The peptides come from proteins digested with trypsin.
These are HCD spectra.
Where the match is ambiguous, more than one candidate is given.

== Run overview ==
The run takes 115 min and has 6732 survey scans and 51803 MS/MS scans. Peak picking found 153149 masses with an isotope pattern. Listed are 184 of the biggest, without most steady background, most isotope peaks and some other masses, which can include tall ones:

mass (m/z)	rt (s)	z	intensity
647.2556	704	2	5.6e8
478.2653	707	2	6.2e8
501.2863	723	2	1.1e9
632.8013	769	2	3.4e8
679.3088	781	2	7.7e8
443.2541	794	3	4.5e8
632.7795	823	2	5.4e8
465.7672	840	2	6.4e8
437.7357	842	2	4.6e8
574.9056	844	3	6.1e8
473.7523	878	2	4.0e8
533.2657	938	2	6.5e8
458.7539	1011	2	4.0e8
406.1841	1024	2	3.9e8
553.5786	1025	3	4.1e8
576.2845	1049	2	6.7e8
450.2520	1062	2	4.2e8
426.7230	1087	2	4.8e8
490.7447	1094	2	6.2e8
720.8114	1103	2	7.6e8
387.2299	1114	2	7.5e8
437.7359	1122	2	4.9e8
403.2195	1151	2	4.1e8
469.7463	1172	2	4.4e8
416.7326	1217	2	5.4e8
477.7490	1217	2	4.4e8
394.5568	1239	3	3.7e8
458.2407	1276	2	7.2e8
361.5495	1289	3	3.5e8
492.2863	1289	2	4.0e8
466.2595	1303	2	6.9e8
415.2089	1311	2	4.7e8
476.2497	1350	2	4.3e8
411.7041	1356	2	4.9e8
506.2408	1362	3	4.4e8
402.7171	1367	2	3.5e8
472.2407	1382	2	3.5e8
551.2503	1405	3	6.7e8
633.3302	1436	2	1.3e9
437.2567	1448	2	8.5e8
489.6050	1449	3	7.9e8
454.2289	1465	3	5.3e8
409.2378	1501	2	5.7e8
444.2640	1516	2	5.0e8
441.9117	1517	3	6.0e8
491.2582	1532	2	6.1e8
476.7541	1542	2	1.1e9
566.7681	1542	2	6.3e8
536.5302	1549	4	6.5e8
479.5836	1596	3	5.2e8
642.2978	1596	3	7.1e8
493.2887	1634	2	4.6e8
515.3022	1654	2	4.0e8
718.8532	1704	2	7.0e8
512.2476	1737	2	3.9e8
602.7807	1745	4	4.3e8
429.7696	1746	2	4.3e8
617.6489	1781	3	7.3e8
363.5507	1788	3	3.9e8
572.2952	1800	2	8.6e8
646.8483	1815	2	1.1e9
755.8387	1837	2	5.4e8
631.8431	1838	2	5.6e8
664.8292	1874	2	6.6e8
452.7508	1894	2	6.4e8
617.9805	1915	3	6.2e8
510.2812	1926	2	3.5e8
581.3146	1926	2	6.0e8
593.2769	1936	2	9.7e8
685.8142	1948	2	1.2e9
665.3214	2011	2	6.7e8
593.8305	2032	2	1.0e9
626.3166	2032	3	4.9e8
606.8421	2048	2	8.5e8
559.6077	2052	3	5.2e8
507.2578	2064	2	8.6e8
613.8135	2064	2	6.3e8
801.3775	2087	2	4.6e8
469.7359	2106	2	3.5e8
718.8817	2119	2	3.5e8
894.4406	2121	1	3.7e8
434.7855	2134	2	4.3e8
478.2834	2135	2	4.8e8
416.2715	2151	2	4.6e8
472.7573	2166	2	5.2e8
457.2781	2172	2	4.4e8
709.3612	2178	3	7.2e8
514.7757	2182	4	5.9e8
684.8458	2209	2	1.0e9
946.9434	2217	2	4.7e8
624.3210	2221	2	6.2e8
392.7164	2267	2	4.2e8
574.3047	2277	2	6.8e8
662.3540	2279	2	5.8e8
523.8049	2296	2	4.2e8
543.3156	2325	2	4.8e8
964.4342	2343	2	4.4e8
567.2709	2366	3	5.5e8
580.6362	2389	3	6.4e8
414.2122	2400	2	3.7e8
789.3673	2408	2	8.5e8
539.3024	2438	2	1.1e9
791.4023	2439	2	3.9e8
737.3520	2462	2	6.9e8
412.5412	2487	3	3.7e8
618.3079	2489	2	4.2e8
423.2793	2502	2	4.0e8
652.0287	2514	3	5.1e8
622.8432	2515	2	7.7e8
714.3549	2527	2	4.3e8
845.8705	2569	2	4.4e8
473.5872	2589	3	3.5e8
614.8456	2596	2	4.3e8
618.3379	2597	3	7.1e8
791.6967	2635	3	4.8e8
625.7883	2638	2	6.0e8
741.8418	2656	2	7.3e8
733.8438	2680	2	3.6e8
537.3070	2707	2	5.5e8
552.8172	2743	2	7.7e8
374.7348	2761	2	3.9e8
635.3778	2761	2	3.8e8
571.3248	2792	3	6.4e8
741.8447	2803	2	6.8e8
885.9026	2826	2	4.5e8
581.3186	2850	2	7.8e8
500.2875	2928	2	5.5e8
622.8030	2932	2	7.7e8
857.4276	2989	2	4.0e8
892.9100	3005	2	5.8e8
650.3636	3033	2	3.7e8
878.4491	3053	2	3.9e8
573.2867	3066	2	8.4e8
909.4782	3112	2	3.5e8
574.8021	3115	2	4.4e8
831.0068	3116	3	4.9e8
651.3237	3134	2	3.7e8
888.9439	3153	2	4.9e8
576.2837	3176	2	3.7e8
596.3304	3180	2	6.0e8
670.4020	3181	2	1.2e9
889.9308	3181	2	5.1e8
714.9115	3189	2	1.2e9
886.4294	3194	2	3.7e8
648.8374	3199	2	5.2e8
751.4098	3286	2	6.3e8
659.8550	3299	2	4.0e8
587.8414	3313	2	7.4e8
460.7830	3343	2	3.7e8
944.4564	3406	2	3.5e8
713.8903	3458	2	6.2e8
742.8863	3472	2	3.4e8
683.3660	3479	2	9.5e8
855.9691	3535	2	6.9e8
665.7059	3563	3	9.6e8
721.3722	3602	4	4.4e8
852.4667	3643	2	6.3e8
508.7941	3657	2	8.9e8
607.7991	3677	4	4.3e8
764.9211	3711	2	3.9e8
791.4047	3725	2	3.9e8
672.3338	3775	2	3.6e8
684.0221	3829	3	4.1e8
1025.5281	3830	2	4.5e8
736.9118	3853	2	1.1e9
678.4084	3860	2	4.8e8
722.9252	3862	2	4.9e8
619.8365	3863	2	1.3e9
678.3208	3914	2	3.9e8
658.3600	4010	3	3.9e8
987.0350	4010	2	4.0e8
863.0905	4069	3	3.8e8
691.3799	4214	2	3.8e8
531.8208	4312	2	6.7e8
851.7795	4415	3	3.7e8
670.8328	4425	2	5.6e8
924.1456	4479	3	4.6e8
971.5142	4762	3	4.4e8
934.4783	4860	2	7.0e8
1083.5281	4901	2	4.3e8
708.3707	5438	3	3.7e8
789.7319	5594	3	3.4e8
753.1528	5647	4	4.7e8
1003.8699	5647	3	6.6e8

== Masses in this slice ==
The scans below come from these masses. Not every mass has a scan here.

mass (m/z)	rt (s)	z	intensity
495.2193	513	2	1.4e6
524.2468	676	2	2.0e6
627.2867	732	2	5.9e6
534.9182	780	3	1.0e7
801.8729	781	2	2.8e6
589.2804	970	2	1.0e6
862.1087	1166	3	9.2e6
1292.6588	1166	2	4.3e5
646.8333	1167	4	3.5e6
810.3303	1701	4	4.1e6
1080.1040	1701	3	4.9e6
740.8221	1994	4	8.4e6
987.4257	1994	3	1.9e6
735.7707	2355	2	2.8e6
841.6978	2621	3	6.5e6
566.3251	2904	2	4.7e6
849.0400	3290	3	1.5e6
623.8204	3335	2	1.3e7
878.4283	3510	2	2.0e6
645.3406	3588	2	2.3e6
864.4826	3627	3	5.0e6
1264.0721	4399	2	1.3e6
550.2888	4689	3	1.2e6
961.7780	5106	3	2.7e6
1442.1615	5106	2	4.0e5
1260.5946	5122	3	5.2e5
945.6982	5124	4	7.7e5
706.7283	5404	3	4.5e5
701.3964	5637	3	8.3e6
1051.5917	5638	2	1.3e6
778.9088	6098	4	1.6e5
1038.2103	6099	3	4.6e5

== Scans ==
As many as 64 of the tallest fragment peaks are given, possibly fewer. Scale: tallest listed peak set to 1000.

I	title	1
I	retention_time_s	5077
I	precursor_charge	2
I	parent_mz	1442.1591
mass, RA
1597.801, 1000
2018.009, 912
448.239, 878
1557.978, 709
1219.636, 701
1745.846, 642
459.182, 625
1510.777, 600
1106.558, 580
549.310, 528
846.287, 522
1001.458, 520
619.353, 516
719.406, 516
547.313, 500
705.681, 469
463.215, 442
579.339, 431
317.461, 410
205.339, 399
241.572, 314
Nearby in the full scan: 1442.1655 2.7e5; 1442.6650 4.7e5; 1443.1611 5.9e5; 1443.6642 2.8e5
Assignments:
1597.801,y15
2018.009,y19
448.239,y4
1219.636,y11
1510.777,y14
1106.558,y10
719.406,y7
547.313,y5
First choice: EMTNNEFATTFSGSFLSNWTAVSDVK (prob. 90%)

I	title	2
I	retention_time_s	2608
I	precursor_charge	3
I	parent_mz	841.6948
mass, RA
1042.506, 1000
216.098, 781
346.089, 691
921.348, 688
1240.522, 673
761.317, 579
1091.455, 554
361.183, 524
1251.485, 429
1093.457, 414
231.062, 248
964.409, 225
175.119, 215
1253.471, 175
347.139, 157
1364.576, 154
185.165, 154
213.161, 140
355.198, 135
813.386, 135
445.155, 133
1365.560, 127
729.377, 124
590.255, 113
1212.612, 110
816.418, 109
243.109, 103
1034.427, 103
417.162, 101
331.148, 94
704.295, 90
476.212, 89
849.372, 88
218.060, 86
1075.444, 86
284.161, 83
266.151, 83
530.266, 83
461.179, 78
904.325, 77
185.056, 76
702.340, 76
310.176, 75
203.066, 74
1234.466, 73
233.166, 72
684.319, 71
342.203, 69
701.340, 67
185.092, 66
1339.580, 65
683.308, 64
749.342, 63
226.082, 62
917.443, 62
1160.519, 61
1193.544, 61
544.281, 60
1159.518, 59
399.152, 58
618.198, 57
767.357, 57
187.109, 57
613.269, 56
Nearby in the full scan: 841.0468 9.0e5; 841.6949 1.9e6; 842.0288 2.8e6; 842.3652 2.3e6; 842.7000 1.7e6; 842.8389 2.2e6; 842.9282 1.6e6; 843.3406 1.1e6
Assignments: no ion series assigned
First choice: unknown

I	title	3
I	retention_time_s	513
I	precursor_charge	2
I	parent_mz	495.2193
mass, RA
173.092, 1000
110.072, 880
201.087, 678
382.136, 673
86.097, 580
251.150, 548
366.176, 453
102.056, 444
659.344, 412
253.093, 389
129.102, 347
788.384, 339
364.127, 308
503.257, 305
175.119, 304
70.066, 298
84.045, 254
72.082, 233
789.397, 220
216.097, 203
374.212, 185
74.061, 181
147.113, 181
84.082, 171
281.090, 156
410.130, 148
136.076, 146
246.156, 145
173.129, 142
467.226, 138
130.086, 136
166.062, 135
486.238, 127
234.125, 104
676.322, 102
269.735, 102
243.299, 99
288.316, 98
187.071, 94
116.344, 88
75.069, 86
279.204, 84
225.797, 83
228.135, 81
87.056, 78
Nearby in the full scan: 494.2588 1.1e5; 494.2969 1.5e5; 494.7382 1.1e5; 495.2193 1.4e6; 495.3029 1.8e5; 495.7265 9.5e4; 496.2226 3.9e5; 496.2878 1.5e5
Assignments: no ion series assigned
First choice: none found

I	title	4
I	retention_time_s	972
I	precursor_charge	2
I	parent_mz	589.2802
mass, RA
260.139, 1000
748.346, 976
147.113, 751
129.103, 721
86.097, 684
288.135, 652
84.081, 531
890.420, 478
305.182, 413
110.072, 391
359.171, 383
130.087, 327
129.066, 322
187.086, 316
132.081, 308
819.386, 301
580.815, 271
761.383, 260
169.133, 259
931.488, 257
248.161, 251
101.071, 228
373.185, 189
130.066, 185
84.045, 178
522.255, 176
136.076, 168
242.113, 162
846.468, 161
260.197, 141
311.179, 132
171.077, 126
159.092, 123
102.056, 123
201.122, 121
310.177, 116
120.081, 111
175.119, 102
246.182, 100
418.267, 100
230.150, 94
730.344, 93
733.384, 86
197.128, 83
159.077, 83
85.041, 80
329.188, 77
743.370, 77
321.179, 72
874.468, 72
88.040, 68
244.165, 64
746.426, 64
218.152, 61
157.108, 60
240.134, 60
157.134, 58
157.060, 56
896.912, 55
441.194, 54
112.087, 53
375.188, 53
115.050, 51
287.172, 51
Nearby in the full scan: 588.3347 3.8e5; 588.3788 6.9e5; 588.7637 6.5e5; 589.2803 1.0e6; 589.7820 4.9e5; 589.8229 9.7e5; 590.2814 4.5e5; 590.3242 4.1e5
Assignments:
260.139,a2
748.346,y7
147.113,y1
129.103,y1-H2O
288.135,b2
84.081,K-NH3 immonium
890.420,y9
359.171,b3
130.087,y1-NH3
819.386,y8
84.045,E-H2O immonium
522.255,y5
159.092,W immonium
102.056,E immonium
730.344,y7-H2O
321.179,y3
240.134,int AAP
First choice: TWAAPESNSSK (prob. 99%)

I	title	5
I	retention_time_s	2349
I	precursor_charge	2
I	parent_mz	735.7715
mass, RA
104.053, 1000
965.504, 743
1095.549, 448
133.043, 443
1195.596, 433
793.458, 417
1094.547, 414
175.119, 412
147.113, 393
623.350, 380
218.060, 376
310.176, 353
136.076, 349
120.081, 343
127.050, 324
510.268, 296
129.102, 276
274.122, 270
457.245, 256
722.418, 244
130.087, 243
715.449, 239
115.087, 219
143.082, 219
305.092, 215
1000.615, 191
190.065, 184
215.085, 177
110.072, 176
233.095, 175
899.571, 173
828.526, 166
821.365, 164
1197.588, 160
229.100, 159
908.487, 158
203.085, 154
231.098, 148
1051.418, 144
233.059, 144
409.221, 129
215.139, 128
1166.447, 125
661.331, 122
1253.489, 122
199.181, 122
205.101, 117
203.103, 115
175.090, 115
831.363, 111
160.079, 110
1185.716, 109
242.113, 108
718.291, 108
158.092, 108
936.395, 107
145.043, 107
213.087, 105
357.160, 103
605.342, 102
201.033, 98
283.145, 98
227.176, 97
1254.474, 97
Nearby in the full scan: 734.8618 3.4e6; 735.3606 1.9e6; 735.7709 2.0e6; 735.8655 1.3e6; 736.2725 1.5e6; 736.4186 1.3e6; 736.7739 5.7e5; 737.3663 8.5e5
Assignments:
133.043,a1
147.113,y1
218.060,b2
310.176,y2
136.076,Y immonium
120.081,F immonium
129.102,y1-H2O
457.245,y3
130.087,y1-NH3
305.092,b3
190.065,a2
821.365,y6
1051.418,y8
1166.447,y9
661.331,y5
1253.489,y10
936.395,y7
First choice: C[+57.0215]GSDDDC[+57.0215]GFFYK (prob. 99%)

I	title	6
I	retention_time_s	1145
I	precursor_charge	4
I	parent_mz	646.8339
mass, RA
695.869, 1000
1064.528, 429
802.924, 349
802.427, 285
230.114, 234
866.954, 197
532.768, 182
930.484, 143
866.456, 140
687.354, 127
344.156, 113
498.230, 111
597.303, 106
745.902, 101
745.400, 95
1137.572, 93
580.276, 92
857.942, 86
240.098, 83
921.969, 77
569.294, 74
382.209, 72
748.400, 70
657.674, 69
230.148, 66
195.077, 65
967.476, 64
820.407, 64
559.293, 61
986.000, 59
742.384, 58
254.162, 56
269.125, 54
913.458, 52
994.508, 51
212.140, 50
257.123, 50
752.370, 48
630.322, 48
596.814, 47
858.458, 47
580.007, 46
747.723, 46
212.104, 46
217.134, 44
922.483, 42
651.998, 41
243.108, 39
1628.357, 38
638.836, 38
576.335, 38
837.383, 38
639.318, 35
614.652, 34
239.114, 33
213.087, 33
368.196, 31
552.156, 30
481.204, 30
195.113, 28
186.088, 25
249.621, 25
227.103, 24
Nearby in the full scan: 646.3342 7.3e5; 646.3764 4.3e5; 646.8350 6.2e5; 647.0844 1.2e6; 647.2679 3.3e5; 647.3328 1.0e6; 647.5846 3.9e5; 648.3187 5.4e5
Assignments:
695.869,y11++
802.924,y13++ iso1
802.427,y13++
230.114,b2
866.954,y14++ iso1
930.484,y15++
866.456,y14++
687.354,y5
344.156,b3
498.230,b5
597.303,b6
745.902,y12++ iso1
745.400,y12++
1137.572,y9
580.276,b6-NH3
857.942,y14-NH3++
921.969,y15-NH3++
569.294,y9++
382.209,int PGVQ
559.293,y4
986.000,y16-NH3++
254.162,int PR
269.125,int NPG
994.508,y16++
257.123,int QQ
747.723,y19+++
212.104,b2-H2O
243.108,int QN
638.836,y10-NH3++
213.087,b2-NH3
481.204,b5-NH3
195.113,int PP
First choice: TQNPGVQQQNVPRPPQQQQQQR (prob. 99%)

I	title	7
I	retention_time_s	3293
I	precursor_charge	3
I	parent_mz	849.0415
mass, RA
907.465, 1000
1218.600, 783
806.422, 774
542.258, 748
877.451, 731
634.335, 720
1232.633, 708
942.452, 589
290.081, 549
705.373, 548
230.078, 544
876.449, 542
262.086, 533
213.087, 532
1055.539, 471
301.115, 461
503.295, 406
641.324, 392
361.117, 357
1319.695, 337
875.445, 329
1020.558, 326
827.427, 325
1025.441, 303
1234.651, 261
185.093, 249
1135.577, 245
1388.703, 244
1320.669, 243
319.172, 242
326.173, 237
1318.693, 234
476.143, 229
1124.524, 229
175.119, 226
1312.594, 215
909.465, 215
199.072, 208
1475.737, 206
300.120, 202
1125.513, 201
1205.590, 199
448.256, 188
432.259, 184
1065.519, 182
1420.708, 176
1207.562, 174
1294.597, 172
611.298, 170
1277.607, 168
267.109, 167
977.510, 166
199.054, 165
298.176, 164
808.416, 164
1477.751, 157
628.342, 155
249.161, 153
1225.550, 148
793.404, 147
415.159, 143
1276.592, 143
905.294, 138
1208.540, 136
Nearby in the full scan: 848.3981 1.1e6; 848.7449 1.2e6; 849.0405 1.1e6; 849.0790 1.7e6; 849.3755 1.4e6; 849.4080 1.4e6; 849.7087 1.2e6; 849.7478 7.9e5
Assignments:
1218.600,y10
542.258,y4
942.452,y8
290.081,b2
262.086,a2
1055.539,y9
641.324,y5
361.117,b3
827.427,y7
1388.703,y12
476.143,b4
1475.737,y13
905.294,b9-H2O
First choice: C[+57.0215]EADSTDGSFSGIYIDSVVHEEK (prob. 99%)
Probable co-eluting peptide: NDANPATHGFVTSPDITTAMAISGR (3+), giving y1 175.119, b2 230.078, b3 301.115, y3 319.172, b4 415.159, y4 432.259, y5 503.295, y6 634.335, y7 705.373, y8 806.422, y9 907.465, b10 1025.441, y11 1135.577, y12 1232.633, b13 1312.594, y14 1420.708

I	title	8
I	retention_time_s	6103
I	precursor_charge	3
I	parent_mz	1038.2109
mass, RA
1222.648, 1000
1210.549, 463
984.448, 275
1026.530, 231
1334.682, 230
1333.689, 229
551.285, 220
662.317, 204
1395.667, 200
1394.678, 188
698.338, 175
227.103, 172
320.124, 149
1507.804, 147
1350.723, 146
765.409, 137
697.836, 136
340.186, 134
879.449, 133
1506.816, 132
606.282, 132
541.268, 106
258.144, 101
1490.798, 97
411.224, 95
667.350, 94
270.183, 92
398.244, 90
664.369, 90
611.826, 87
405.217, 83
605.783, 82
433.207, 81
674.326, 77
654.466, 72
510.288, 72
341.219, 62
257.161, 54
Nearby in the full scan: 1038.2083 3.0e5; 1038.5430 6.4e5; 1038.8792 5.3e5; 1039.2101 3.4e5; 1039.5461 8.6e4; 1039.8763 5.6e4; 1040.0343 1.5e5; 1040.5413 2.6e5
Assignments:
1222.648,y10
1210.549,b11
984.448,b9
1026.530,y8
1334.682,y11-NH3 iso1
1333.689,y11-NH3
551.285,y4
1394.678,b13
227.103,int PE
320.124,b3
1350.723,y11
765.409,y6
340.186,int PEI
879.449,y7
1506.816,y13
258.144,y2-NH3
411.224,int PEIA
667.350,y11-NH3++
270.183,int VLG
398.244,int LGVQ
664.369,y5
611.826,y10++
405.217,a4
433.207,b4
341.219,int GILG
257.161,y2-H2O
First choice: FDGILGM[+15.9949]AYPEIAVLGVQPVFNTLFEQK (prob. 90%)

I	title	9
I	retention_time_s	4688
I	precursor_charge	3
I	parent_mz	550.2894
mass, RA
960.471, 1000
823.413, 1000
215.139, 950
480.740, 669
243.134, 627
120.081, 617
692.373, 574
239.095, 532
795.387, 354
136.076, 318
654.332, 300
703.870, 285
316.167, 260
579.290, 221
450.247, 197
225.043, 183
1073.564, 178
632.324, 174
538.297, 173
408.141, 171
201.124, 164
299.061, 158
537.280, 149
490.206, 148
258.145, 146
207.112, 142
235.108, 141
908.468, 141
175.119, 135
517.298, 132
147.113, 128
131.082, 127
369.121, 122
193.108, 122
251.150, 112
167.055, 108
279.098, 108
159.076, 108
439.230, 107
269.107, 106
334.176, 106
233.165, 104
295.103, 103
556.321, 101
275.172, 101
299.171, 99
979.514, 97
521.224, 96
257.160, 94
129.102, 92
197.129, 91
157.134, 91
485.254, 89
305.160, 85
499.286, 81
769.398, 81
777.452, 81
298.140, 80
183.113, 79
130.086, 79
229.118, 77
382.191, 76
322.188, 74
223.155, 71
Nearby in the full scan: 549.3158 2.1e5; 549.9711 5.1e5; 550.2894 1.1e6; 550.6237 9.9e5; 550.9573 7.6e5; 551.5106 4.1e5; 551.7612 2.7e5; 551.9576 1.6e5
Assignments:
960.471,y7
823.413,y6
215.139,a2
480.740,y7++
243.134,b2
120.081,F immonium
692.373,y5
654.332,y10++
703.870,y11++
316.167,int VSF-H2O
579.290,y4
450.247,y3
1073.564,y8
201.124,int EV-CO
537.280,y8++
207.112,int SF-CO
235.108,int SF
175.119,y1
251.150,int IH
269.107,int HM
334.176,int VSF
485.254,int SFIH
305.160,y2-NH3
229.118,int EV
382.191,int IHM
322.188,y2
223.155,int IH-CO
First choice: LEVSFIHMLEQFR (prob. 99%)

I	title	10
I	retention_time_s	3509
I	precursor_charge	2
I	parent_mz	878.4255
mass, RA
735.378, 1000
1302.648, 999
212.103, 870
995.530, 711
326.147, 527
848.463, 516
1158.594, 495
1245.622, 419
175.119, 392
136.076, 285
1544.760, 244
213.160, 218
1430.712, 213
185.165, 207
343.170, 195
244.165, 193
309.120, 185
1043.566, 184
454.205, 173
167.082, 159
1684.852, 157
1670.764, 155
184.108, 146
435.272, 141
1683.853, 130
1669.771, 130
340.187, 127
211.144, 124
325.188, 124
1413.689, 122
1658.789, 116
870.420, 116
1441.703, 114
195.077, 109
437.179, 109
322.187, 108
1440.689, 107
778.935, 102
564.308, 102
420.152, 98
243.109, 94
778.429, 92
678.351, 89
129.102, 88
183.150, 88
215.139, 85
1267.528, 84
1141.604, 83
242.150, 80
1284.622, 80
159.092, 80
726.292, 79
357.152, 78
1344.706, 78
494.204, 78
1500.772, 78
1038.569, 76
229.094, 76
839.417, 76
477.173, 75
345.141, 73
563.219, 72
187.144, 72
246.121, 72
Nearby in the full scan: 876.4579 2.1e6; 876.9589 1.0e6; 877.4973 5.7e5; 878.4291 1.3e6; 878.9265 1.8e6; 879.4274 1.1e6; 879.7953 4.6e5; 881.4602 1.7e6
Assignments:
735.378,y6
1302.648,y11
212.103,b2
995.530,y8
326.147,b3
848.463,y7
1158.594,y9
1245.622,y10
175.119,y1
136.076,Y immonium
1544.760,y13
1430.712,y12
309.120,b3-NH3
454.205,b4
184.108,a2
435.272,y3
1413.689,y12-NH3
1658.789,y14
195.077,b2-NH3
437.179,b4-NH3
322.187,y2
243.109,int NQ
678.351,y5
357.152,int NNQ
494.204,b5-NH3
229.094,int NN
First choice: PNNQGSYFIGNEIFR (prob. 99%)

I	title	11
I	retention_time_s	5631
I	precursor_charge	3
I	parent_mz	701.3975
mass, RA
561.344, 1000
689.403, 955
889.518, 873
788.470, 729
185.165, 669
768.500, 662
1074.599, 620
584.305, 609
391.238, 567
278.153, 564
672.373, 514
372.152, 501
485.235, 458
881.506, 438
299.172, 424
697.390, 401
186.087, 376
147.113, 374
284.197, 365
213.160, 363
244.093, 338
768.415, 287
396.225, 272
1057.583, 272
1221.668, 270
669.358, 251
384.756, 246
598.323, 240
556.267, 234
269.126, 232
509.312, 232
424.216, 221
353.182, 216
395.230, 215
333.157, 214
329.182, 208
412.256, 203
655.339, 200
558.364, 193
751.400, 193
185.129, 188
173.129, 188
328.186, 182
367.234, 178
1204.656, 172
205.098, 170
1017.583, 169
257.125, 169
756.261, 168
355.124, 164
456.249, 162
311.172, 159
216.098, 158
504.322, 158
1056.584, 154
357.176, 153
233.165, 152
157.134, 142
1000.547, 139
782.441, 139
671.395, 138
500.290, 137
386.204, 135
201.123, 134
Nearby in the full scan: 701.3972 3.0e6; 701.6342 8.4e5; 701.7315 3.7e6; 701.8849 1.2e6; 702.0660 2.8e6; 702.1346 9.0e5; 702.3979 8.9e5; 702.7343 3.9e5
Assignments:
561.344,y5
689.403,y6
889.518,y8
788.470,y7
185.165,a2
1074.599,y10
584.305,b5
391.238,y3
278.153,y2
672.373,y6-NH3
372.152,int DQQ
485.235,int LDQQ
881.506,b8
299.172,int QGL
697.390,b6
186.087,int GQ
147.113,y1
284.197,int GLL
213.160,b2
244.093,int DQ
1057.583,y10-NH3
1221.668,y11
333.157,int FGQ
329.182,int QTV
412.256,int QGLL
751.400,b7-NH3
185.129,int IA
173.129,int TV-CO
328.186,b3
205.098,int FG
1017.583,y9
257.125,int QQ
456.249,b4
311.172,int QTV-H2O
216.098,int DQ-CO
504.322,y4
1056.584,y10-H2O
357.176,int LDQ
157.134,int IA-CO
1000.547,y9-NH3
500.290,y9-H2O++
386.204,int GQTV
201.123,int TV
First choice: VLDQQIALFGQTVQGLLMK (prob. 99%)

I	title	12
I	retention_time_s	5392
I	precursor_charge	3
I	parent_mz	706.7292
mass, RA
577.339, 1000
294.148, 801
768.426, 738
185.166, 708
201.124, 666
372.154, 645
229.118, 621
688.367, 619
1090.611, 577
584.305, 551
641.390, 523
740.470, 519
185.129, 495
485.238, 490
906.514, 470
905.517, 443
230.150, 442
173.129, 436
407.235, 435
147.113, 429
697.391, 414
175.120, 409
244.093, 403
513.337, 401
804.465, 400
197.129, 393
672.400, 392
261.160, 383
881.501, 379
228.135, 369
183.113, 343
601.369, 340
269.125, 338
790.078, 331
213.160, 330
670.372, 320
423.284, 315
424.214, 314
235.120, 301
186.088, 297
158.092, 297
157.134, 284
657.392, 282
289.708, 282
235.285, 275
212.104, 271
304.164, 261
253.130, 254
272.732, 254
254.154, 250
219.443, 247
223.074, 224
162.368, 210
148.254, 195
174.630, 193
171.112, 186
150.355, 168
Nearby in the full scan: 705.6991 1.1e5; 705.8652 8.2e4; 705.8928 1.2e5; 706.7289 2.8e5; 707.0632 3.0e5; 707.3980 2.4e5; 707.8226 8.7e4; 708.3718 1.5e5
Against scan 11, this peptide measures about 16.00 Da heavier. The peaks in common include that scan's b2, b5, b6, b8 and y1. Shifted by that mass: that scan's y2 to 294.148, y3 to 407.235, y5 to 577.339, y7 to 804.465, y8 to 905.517.
Assignments:
577.339,y5
294.148,y2
768.426,b7
185.166,a2
372.154,int DQQ
688.367,y6-NH3
584.305,b5
740.470,y7-CH4SO
485.238,int LDQQ
906.514,y8 iso1
905.517,y8
230.150,y2-CH4SO
407.235,y3
147.113,y1
697.391,b6
513.337,y5-CH4SO
804.465,y7
881.501,b8
213.160,b2
First choice: VLDQQIALFGQTVQGLLM[+15.9949]K (prob. 99%)

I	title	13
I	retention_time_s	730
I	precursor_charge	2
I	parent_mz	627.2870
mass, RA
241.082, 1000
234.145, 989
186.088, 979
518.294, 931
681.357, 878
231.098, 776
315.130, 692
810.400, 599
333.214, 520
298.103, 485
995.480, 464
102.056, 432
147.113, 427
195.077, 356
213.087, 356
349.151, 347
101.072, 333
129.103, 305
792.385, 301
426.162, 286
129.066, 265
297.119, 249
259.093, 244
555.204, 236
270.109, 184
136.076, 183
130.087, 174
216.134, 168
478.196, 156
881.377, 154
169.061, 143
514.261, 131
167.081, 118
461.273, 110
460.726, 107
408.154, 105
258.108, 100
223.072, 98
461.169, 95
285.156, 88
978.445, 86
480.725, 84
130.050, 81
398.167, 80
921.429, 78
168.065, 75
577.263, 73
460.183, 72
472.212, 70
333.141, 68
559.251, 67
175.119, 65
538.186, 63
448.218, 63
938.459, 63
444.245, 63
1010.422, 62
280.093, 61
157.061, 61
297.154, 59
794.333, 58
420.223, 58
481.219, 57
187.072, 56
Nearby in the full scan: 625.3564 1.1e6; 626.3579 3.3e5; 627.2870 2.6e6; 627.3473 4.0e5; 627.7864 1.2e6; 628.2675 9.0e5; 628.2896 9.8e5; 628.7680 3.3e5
Assignments:
241.082,b2-H2O
234.145,y2
186.088,int GQ
518.294,y5
681.357,y6
231.098,a2
315.130,int EGQ
810.400,y7
333.214,y3
298.103,b3-H2O
995.480,y9
102.056,a1
147.113,y1
349.151,int YGQ
101.072,Q immonium
129.103,y1-H2O
792.385,y7-H2O
426.162,b4-H2O
297.119,int EGQ-H2O
259.093,b2
555.204,b5-H2O
136.076,Y immonium
130.087,y1-NH3
216.134,y2-H2O
478.196,int GQEY
169.061,int EG-H2O
461.273,y4
460.726,y8-H2O++
258.108,int QE
285.156,int GQV
978.445,y9-NH3
921.429,y8-NH3
448.218,int YGQV
938.459,y8
444.245,y4-NH3
187.072,int EG
First choice: EEGQEYGQVSK (prob. 99%)

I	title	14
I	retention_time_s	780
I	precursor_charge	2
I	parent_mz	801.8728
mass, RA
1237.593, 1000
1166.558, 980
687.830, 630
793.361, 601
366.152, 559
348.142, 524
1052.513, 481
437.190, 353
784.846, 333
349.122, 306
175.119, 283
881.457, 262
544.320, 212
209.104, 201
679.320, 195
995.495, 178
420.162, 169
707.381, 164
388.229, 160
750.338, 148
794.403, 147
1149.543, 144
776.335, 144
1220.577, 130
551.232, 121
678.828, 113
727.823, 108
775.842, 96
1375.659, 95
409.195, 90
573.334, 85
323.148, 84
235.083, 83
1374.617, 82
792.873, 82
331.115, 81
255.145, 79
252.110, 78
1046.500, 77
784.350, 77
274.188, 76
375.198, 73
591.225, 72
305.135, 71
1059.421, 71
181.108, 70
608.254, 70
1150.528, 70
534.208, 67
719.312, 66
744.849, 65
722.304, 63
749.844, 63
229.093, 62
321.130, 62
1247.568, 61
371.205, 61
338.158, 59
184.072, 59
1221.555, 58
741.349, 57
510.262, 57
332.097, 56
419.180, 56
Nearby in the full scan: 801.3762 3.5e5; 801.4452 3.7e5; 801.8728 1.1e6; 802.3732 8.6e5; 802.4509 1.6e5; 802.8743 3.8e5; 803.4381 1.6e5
Assignments:
1237.593,y12
1166.558,y11
687.830,y13++
793.361,precursor-NH3++
366.152,b3
348.142,b3-H2O
1052.513,y10
437.190,b4
349.122,b3-NH3
175.119,y1
881.457,y8
544.320,y5
209.104,int HA
679.320,y13-NH3++
995.495,y9
420.162,b4-NH3
707.381,y6
388.229,y3
1220.577,y12-NH3
551.232,b5
678.828,y13-H2O++
409.195,a4
323.148,int NHA
792.873,precursor-H2O++
252.110,int NH
274.188,y2
591.225,b6-NH3
1059.421,b10
181.108,int HA-CO
608.254,b6
534.208,b5-NH3
744.849,y14++
722.304,b7
229.093,b2
371.205,y3-NH3
338.158,a3
419.180,b4-H2O
First choice: NNHANGNSSYGVNVR (prob. 99%)

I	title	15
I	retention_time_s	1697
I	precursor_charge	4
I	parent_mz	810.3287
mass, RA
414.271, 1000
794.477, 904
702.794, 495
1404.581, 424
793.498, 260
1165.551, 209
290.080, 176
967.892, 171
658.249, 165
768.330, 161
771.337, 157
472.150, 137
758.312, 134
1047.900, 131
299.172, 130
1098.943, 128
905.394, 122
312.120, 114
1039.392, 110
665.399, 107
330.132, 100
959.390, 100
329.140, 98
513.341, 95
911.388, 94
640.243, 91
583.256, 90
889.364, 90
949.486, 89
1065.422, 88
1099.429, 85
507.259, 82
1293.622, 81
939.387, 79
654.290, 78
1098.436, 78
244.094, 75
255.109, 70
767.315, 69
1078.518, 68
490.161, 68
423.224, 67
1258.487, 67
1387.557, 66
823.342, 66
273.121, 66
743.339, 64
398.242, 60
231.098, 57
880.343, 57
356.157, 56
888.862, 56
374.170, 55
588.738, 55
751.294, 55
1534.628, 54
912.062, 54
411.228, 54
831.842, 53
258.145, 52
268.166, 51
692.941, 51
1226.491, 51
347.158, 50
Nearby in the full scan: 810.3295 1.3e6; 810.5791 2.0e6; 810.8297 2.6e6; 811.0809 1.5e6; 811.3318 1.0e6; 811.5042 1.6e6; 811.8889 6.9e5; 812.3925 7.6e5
Assignments:
702.794,y11++
1404.581,y11
290.080,int EC[+57.0215]
967.892,y16++
658.249,b6
768.330,y6
771.337,b7
472.150,b4-H2O
758.312,y12-H2O++
1047.900,y17++
1098.943,y18++ iso1
905.394,y7
312.120,b3-H2O
1039.392,y17-NH3++
330.132,b3
959.390,y16-NH3++
640.243,b6-H2O
583.256,y4
889.364,y14++ iso1
1065.422,y8
939.387,y15++
654.290,y5
1098.436,y18++
244.094,int NE
255.109,int GSQ-H2O
767.315,y12++
490.161,b4
423.224,y3
1387.557,y11-NH3
823.342,y21+++
273.121,int GSQ
743.339,a7
880.343,y14-NH3++
888.862,y14++
374.170,int GSQT
588.738,y9-NH3++
751.294,y6-NH3
831.842,y13++
258.145,y2-H2O
First choice: EAEC[+57.0215]PAIGSQTC[+57.0215]GTNEEPNQC[+57.0215]HNAC[+57.0215]FEK (prob. 99%)

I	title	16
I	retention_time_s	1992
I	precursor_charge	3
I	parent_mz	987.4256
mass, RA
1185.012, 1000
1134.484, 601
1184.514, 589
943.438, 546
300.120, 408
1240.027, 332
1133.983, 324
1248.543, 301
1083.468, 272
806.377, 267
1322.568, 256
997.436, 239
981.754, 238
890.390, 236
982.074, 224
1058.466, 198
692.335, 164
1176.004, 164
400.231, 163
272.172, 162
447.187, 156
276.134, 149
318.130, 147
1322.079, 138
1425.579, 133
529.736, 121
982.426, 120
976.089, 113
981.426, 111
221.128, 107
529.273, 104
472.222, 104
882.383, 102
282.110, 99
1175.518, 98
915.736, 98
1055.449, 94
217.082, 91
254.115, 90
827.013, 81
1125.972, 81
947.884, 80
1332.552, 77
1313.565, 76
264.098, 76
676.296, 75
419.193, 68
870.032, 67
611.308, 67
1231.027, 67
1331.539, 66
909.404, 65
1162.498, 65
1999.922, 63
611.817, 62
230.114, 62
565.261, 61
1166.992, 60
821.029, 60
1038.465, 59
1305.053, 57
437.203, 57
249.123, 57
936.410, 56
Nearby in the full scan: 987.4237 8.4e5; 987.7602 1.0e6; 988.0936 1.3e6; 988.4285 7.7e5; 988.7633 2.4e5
Assignments:
1185.012,y20++ iso1
1134.484,y19++ iso1
1184.514,y20++
943.438,y7
300.120,b3-H2O
1240.027,y21-NH3++
1133.983,y19++
1248.543,y21++
1083.468,y18++
806.377,y6
997.436,y16++
981.754,precursor-NH3+++
890.390,y14++
1058.466,y8
692.335,y5
1176.004,y20-NH3++
400.231,y3
272.172,y2
447.187,b4-H2O
276.134,int FQ
318.130,b3
1322.079,y22++
529.736,y8++
981.426,precursor-H2O+++
221.128,int TF-CO
529.273,y4
472.222,y7++
217.082,b2
1125.972,b20-H2O++
1313.565,y11-H2O
676.296,b6-H2O
230.114,int QT
249.123,int TF
First choice: ESTFQTTGDVDRYETGDDHNYEQPR (prob. 99%)

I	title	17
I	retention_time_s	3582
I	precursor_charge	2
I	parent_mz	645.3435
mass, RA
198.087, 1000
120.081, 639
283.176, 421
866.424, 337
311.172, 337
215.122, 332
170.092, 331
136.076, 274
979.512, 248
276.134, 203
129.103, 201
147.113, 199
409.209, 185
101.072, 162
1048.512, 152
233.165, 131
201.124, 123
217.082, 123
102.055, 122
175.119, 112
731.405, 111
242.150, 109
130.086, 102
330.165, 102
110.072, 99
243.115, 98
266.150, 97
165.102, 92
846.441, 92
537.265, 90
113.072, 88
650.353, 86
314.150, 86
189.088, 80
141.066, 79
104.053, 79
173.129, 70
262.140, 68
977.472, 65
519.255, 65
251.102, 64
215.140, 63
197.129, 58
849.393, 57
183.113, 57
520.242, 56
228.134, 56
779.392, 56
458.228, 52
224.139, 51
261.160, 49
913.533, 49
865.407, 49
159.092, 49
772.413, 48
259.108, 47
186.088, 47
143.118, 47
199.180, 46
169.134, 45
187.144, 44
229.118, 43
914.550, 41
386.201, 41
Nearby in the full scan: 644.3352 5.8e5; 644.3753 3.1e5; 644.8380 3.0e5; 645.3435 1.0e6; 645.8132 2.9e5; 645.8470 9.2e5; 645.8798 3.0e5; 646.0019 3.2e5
Assignments:
198.087,b2
120.081,F immonium
283.176,a3
866.424,y7
311.172,b3
170.092,a2
979.512,y8
276.134,int QF
129.103,y1-H2O
147.113,y1
409.209,y3
101.072,Q immonium
201.124,int IS
217.082,int SE
102.055,E immonium
242.150,int LQ
130.086,y1-NH3
330.165,int ISE
537.265,y4
113.072,a1
650.353,y5
189.088,int SE-CO
141.066,b1
173.129,int IS-CO
262.140,y2
519.255,y4-H2O
849.393,y7-NH3
183.113,int IS-H2O
520.242,y4-NH3
779.392,y6
458.228,int SELQ
First choice: [+26.0157]-NGLISELQFDK (prob. 90%)

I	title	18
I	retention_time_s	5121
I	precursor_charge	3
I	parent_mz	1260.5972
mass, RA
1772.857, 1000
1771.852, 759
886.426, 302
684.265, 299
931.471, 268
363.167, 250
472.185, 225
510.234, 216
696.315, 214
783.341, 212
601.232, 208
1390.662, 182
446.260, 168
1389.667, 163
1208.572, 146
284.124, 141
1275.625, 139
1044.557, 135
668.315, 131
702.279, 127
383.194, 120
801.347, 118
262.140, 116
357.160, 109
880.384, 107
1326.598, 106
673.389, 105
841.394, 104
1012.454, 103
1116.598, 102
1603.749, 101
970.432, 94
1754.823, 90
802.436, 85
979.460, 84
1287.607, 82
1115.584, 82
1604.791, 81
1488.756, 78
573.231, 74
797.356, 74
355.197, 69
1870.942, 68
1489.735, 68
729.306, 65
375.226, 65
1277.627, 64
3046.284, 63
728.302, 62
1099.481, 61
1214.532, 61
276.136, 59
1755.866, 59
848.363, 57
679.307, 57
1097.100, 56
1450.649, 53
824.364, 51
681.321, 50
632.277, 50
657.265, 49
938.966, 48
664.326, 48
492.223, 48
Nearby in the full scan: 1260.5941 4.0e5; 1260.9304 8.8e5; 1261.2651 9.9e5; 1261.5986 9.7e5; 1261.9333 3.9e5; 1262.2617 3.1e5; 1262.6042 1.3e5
Assignments:
1772.857,y16 iso1
1771.852,y16
886.426,y16++
931.471,y8
363.167,b3
472.185,int PQMD
510.234,b4
696.315,b5
783.341,b6
601.232,int PQMDE
1390.662,y12 iso1
446.260,y4
1389.667,y12
1208.572,b10
284.124,int PAD
1275.625,y11
1044.557,y9
668.315,a5
702.279,int PQMDET
383.194,int VPAD
262.140,y2
357.160,int PQM
673.389,y6
1012.454,b8
1603.749,y14
1754.823,y16-NH3
802.436,y7
1287.607,b11-H2O
1115.584,y10
1488.756,y13
1870.942,y17
375.226,y3
276.136,int FQ
657.265,int PADVNC[+57.0215]
492.223,b4-H2O
First choice: SFQFWSTQPVPQMDETVPADVNC[+57.0215]AIEENIALDK (prob. 99%)

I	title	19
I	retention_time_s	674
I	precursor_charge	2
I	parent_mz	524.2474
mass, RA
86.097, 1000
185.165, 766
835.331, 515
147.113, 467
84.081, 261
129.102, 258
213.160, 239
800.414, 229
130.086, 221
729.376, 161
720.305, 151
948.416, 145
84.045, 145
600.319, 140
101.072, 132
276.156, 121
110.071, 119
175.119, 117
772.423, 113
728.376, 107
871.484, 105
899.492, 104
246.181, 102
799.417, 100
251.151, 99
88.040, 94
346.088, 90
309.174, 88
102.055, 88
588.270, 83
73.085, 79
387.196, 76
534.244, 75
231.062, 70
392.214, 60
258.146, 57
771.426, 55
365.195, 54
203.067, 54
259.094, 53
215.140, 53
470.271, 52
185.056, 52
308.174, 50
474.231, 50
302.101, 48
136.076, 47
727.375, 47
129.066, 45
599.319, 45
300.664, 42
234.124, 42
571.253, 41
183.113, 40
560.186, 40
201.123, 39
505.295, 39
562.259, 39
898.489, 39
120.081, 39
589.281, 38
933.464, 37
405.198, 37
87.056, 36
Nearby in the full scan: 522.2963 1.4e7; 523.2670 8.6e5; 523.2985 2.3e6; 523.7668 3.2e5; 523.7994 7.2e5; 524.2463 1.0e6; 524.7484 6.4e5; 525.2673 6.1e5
Assignments:
86.097,L/I immonium
185.165,a2
835.331,y7
147.113,y1
84.081,K-NH3 immonium
129.102,y1-H2O
213.160,b2
130.086,y1-NH3
720.305,y6
948.416,y8
84.045,E-H2O immonium
276.156,y2
88.040,D immonium
102.055,E immonium
534.244,y4
258.146,y2-H2O
259.094,int EE
302.101,int DGE
405.198,y3
First choice: VLDGEEEEK (prob. 99%)
Probable co-eluting peptide: DDDLNSPDR (2+), giving y1 175.119, b2 231.062, b3 346.088, y3 387.196, y4 474.231, y5 588.270

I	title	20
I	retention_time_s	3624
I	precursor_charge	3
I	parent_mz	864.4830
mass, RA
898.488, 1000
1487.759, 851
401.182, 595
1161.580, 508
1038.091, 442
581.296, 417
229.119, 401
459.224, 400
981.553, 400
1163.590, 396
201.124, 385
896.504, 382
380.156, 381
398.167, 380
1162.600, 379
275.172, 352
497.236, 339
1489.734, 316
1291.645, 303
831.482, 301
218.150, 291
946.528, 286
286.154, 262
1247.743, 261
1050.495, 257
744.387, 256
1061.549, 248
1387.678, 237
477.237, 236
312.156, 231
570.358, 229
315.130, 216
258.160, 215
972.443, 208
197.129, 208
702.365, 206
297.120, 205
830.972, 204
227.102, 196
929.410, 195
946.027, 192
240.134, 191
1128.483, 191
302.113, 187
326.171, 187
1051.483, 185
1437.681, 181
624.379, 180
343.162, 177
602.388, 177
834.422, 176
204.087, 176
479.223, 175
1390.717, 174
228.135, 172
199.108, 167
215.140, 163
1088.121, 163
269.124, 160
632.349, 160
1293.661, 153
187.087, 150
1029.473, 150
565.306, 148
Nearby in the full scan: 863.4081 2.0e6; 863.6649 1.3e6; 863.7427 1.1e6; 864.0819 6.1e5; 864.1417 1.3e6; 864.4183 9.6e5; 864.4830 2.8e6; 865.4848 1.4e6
Assignments:
1038.091,y20++
981.553,y19++
201.124,y2-NH3
896.504,y17++
398.167,b4-H2O
497.236,b5-H2O
218.150,y2
946.528,y18++ iso1
1247.743,y12
312.156,int DPV
570.358,y6
315.130,b3
297.120,b3-H2O
830.972,y16++
946.027,y18++
240.134,int PAA
326.171,int PEV
624.379,y12++
First choice: EGQTVIAVMGIQDPVRPEVPAAIAK picked at isotope +2 (prob. 90%)

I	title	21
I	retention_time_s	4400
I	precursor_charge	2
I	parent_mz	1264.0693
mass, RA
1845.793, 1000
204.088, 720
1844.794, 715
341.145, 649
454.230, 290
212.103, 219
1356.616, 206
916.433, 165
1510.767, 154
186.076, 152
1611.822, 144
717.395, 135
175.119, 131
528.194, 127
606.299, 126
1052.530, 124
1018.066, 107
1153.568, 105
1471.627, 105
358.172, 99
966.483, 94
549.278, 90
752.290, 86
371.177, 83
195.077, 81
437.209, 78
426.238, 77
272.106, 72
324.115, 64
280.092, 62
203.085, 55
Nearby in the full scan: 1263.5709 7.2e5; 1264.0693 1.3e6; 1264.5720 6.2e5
Assignments:
1845.793,y14 iso1
1844.794,y14
916.433,y7
175.119,y1
606.299,y5
549.278,y4
First choice: EVPNELPYNDYFEYFGPNYR picked at isotope +1 (prob. 85%)

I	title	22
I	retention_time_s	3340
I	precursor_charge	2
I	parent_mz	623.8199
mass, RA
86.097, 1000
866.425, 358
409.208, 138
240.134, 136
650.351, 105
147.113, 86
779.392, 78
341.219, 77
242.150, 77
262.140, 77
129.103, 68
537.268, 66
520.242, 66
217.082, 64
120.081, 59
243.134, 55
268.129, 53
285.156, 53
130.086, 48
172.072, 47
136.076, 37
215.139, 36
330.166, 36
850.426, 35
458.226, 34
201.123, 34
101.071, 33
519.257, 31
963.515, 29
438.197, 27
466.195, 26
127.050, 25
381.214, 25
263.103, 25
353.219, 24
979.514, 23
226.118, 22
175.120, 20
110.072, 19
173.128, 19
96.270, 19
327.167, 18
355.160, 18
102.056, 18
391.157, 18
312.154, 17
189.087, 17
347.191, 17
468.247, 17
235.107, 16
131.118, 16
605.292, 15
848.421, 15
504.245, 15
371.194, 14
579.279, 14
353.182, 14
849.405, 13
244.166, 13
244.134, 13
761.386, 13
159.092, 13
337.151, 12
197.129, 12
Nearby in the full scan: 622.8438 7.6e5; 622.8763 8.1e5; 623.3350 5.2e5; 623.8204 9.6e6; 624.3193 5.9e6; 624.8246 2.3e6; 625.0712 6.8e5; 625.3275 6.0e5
Assignments:
86.097,L/I immonium
866.425,y7
409.208,y3
240.134,a3
650.351,y5
147.113,y1
779.392,y6
242.150,int LQ
262.140,y2
129.103,y1-H2O
537.268,y4
520.242,y4-NH3
217.082,int SE
120.081,F immonium
243.134,int EL
268.129,b3
130.086,y1-NH3
215.139,int EL-CO
330.166,int ISE
458.226,int SELQ
201.123,int IS
101.071,Q immonium
519.257,y4-H2O
127.050,a2
381.214,b4
263.103,int FD
353.219,a4
979.514,y8
173.128,int IS-CO
102.056,E immonium
312.154,int ISE-H2O
189.087,int SE-CO
468.247,b5
235.107,int FD-CO
848.421,y7-H2O
504.245,int LQFD
371.194,int ELQ
579.279,b6-H2O
353.182,int ELQ-H2O
849.405,y7-NH3
761.386,y6-H2O
First choice: N[-17.0265]GLISELQFDK (prob. 35%)

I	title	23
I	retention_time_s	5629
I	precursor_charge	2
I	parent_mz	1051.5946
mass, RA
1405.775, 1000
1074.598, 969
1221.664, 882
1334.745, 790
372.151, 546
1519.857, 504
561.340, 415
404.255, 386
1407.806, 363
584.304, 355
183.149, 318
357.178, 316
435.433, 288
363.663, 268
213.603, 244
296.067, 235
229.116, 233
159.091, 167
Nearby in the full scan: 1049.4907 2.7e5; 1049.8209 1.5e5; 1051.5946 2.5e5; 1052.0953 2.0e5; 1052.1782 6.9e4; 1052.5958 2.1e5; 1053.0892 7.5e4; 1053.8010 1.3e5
The same neutral mass as scan 11, at another charge and at about the same time. Recurring here: scan 11's b5, y5, y10 and y11.
Assignments:
1405.775,y13
1074.598,y10
1221.664,y11
1334.745,y12
372.151,int DQQ
561.340,y5
584.304,b5
357.178,int LDQ
229.116,int LD
First choice: VLDQQIALFGQTVQGLLMK (prob. 90%)

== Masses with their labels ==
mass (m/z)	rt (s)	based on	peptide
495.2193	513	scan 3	unknown
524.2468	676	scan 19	VLDGEEEEK
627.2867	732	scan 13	EEGQEYGQVSK
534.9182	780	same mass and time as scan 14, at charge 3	NNHANGNSSYGVNVR
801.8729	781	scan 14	NNHANGNSSYGVNVR
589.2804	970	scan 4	TWAAPESNSSK
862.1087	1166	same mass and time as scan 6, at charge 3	TQNPGVQQQNVPRPPQQQQQQR
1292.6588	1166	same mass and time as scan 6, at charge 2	TQNPGVQQQNVPRPPQQQQQQR
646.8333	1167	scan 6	TQNPGVQQQNVPRPPQQQQQQR
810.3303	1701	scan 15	EAEC[+57.0215]PAIGSQTC[+57.0215]GTNEEPNQC[+57.0215]HNAC[+57.0215]FEK
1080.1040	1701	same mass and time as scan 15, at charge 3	EAEC[+57.0215]PAIGSQTC[+57.0215]GTNEEPNQC[+57.0215]HNAC[+57.0215]FEK
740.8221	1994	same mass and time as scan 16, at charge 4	ESTFQTTGDVDRYETGDDHNYEQPR
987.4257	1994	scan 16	ESTFQTTGDVDRYETGDDHNYEQPR
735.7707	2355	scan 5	C[+57.0215]GSDDDC[+57.0215]GFFYK
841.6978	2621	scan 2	unknown
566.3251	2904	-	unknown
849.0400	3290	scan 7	C[+57.0215]EADSTDGSFSGIYIDSVVHEEK
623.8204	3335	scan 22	N[-17.0265]GLISELQFDK (only a guess)
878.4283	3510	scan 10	PNNQGSYFIGNEIFR
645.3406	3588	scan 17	[+26.0157]-NGLISELQFDK
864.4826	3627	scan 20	EGQTVIAVMGIQDPVRPEVPAAIAK picked at isotope +2
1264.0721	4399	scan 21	EVPNELPYNDYFEYFGPNYR picked at isotope +1
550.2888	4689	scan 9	LEVSFIHMLEQFR
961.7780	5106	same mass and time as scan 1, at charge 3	EMTNNEFATTFSGSFLSNWTAVSDVK
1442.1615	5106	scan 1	EMTNNEFATTFSGSFLSNWTAVSDVK
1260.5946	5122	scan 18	SFQFWSTQPVPQMDETVPADVNC[+57.0215]AIEENIALDK
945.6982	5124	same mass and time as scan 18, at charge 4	SFQFWSTQPVPQMDETVPADVNC[+57.0215]AIEENIALDK
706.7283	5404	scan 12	VLDQQIALFGQTVQGLLM[+15.9949]K
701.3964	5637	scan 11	VLDQQIALFGQTVQGLLMK
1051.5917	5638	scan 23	VLDQQIALFGQTVQGLLMK
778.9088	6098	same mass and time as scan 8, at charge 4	FDGILGM[+15.9949]AYPEIAVLGVQPVFNTLFEQK
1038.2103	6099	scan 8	FDGILGM[+15.9949]AYPEIAVLGVQPVFNTLFEQK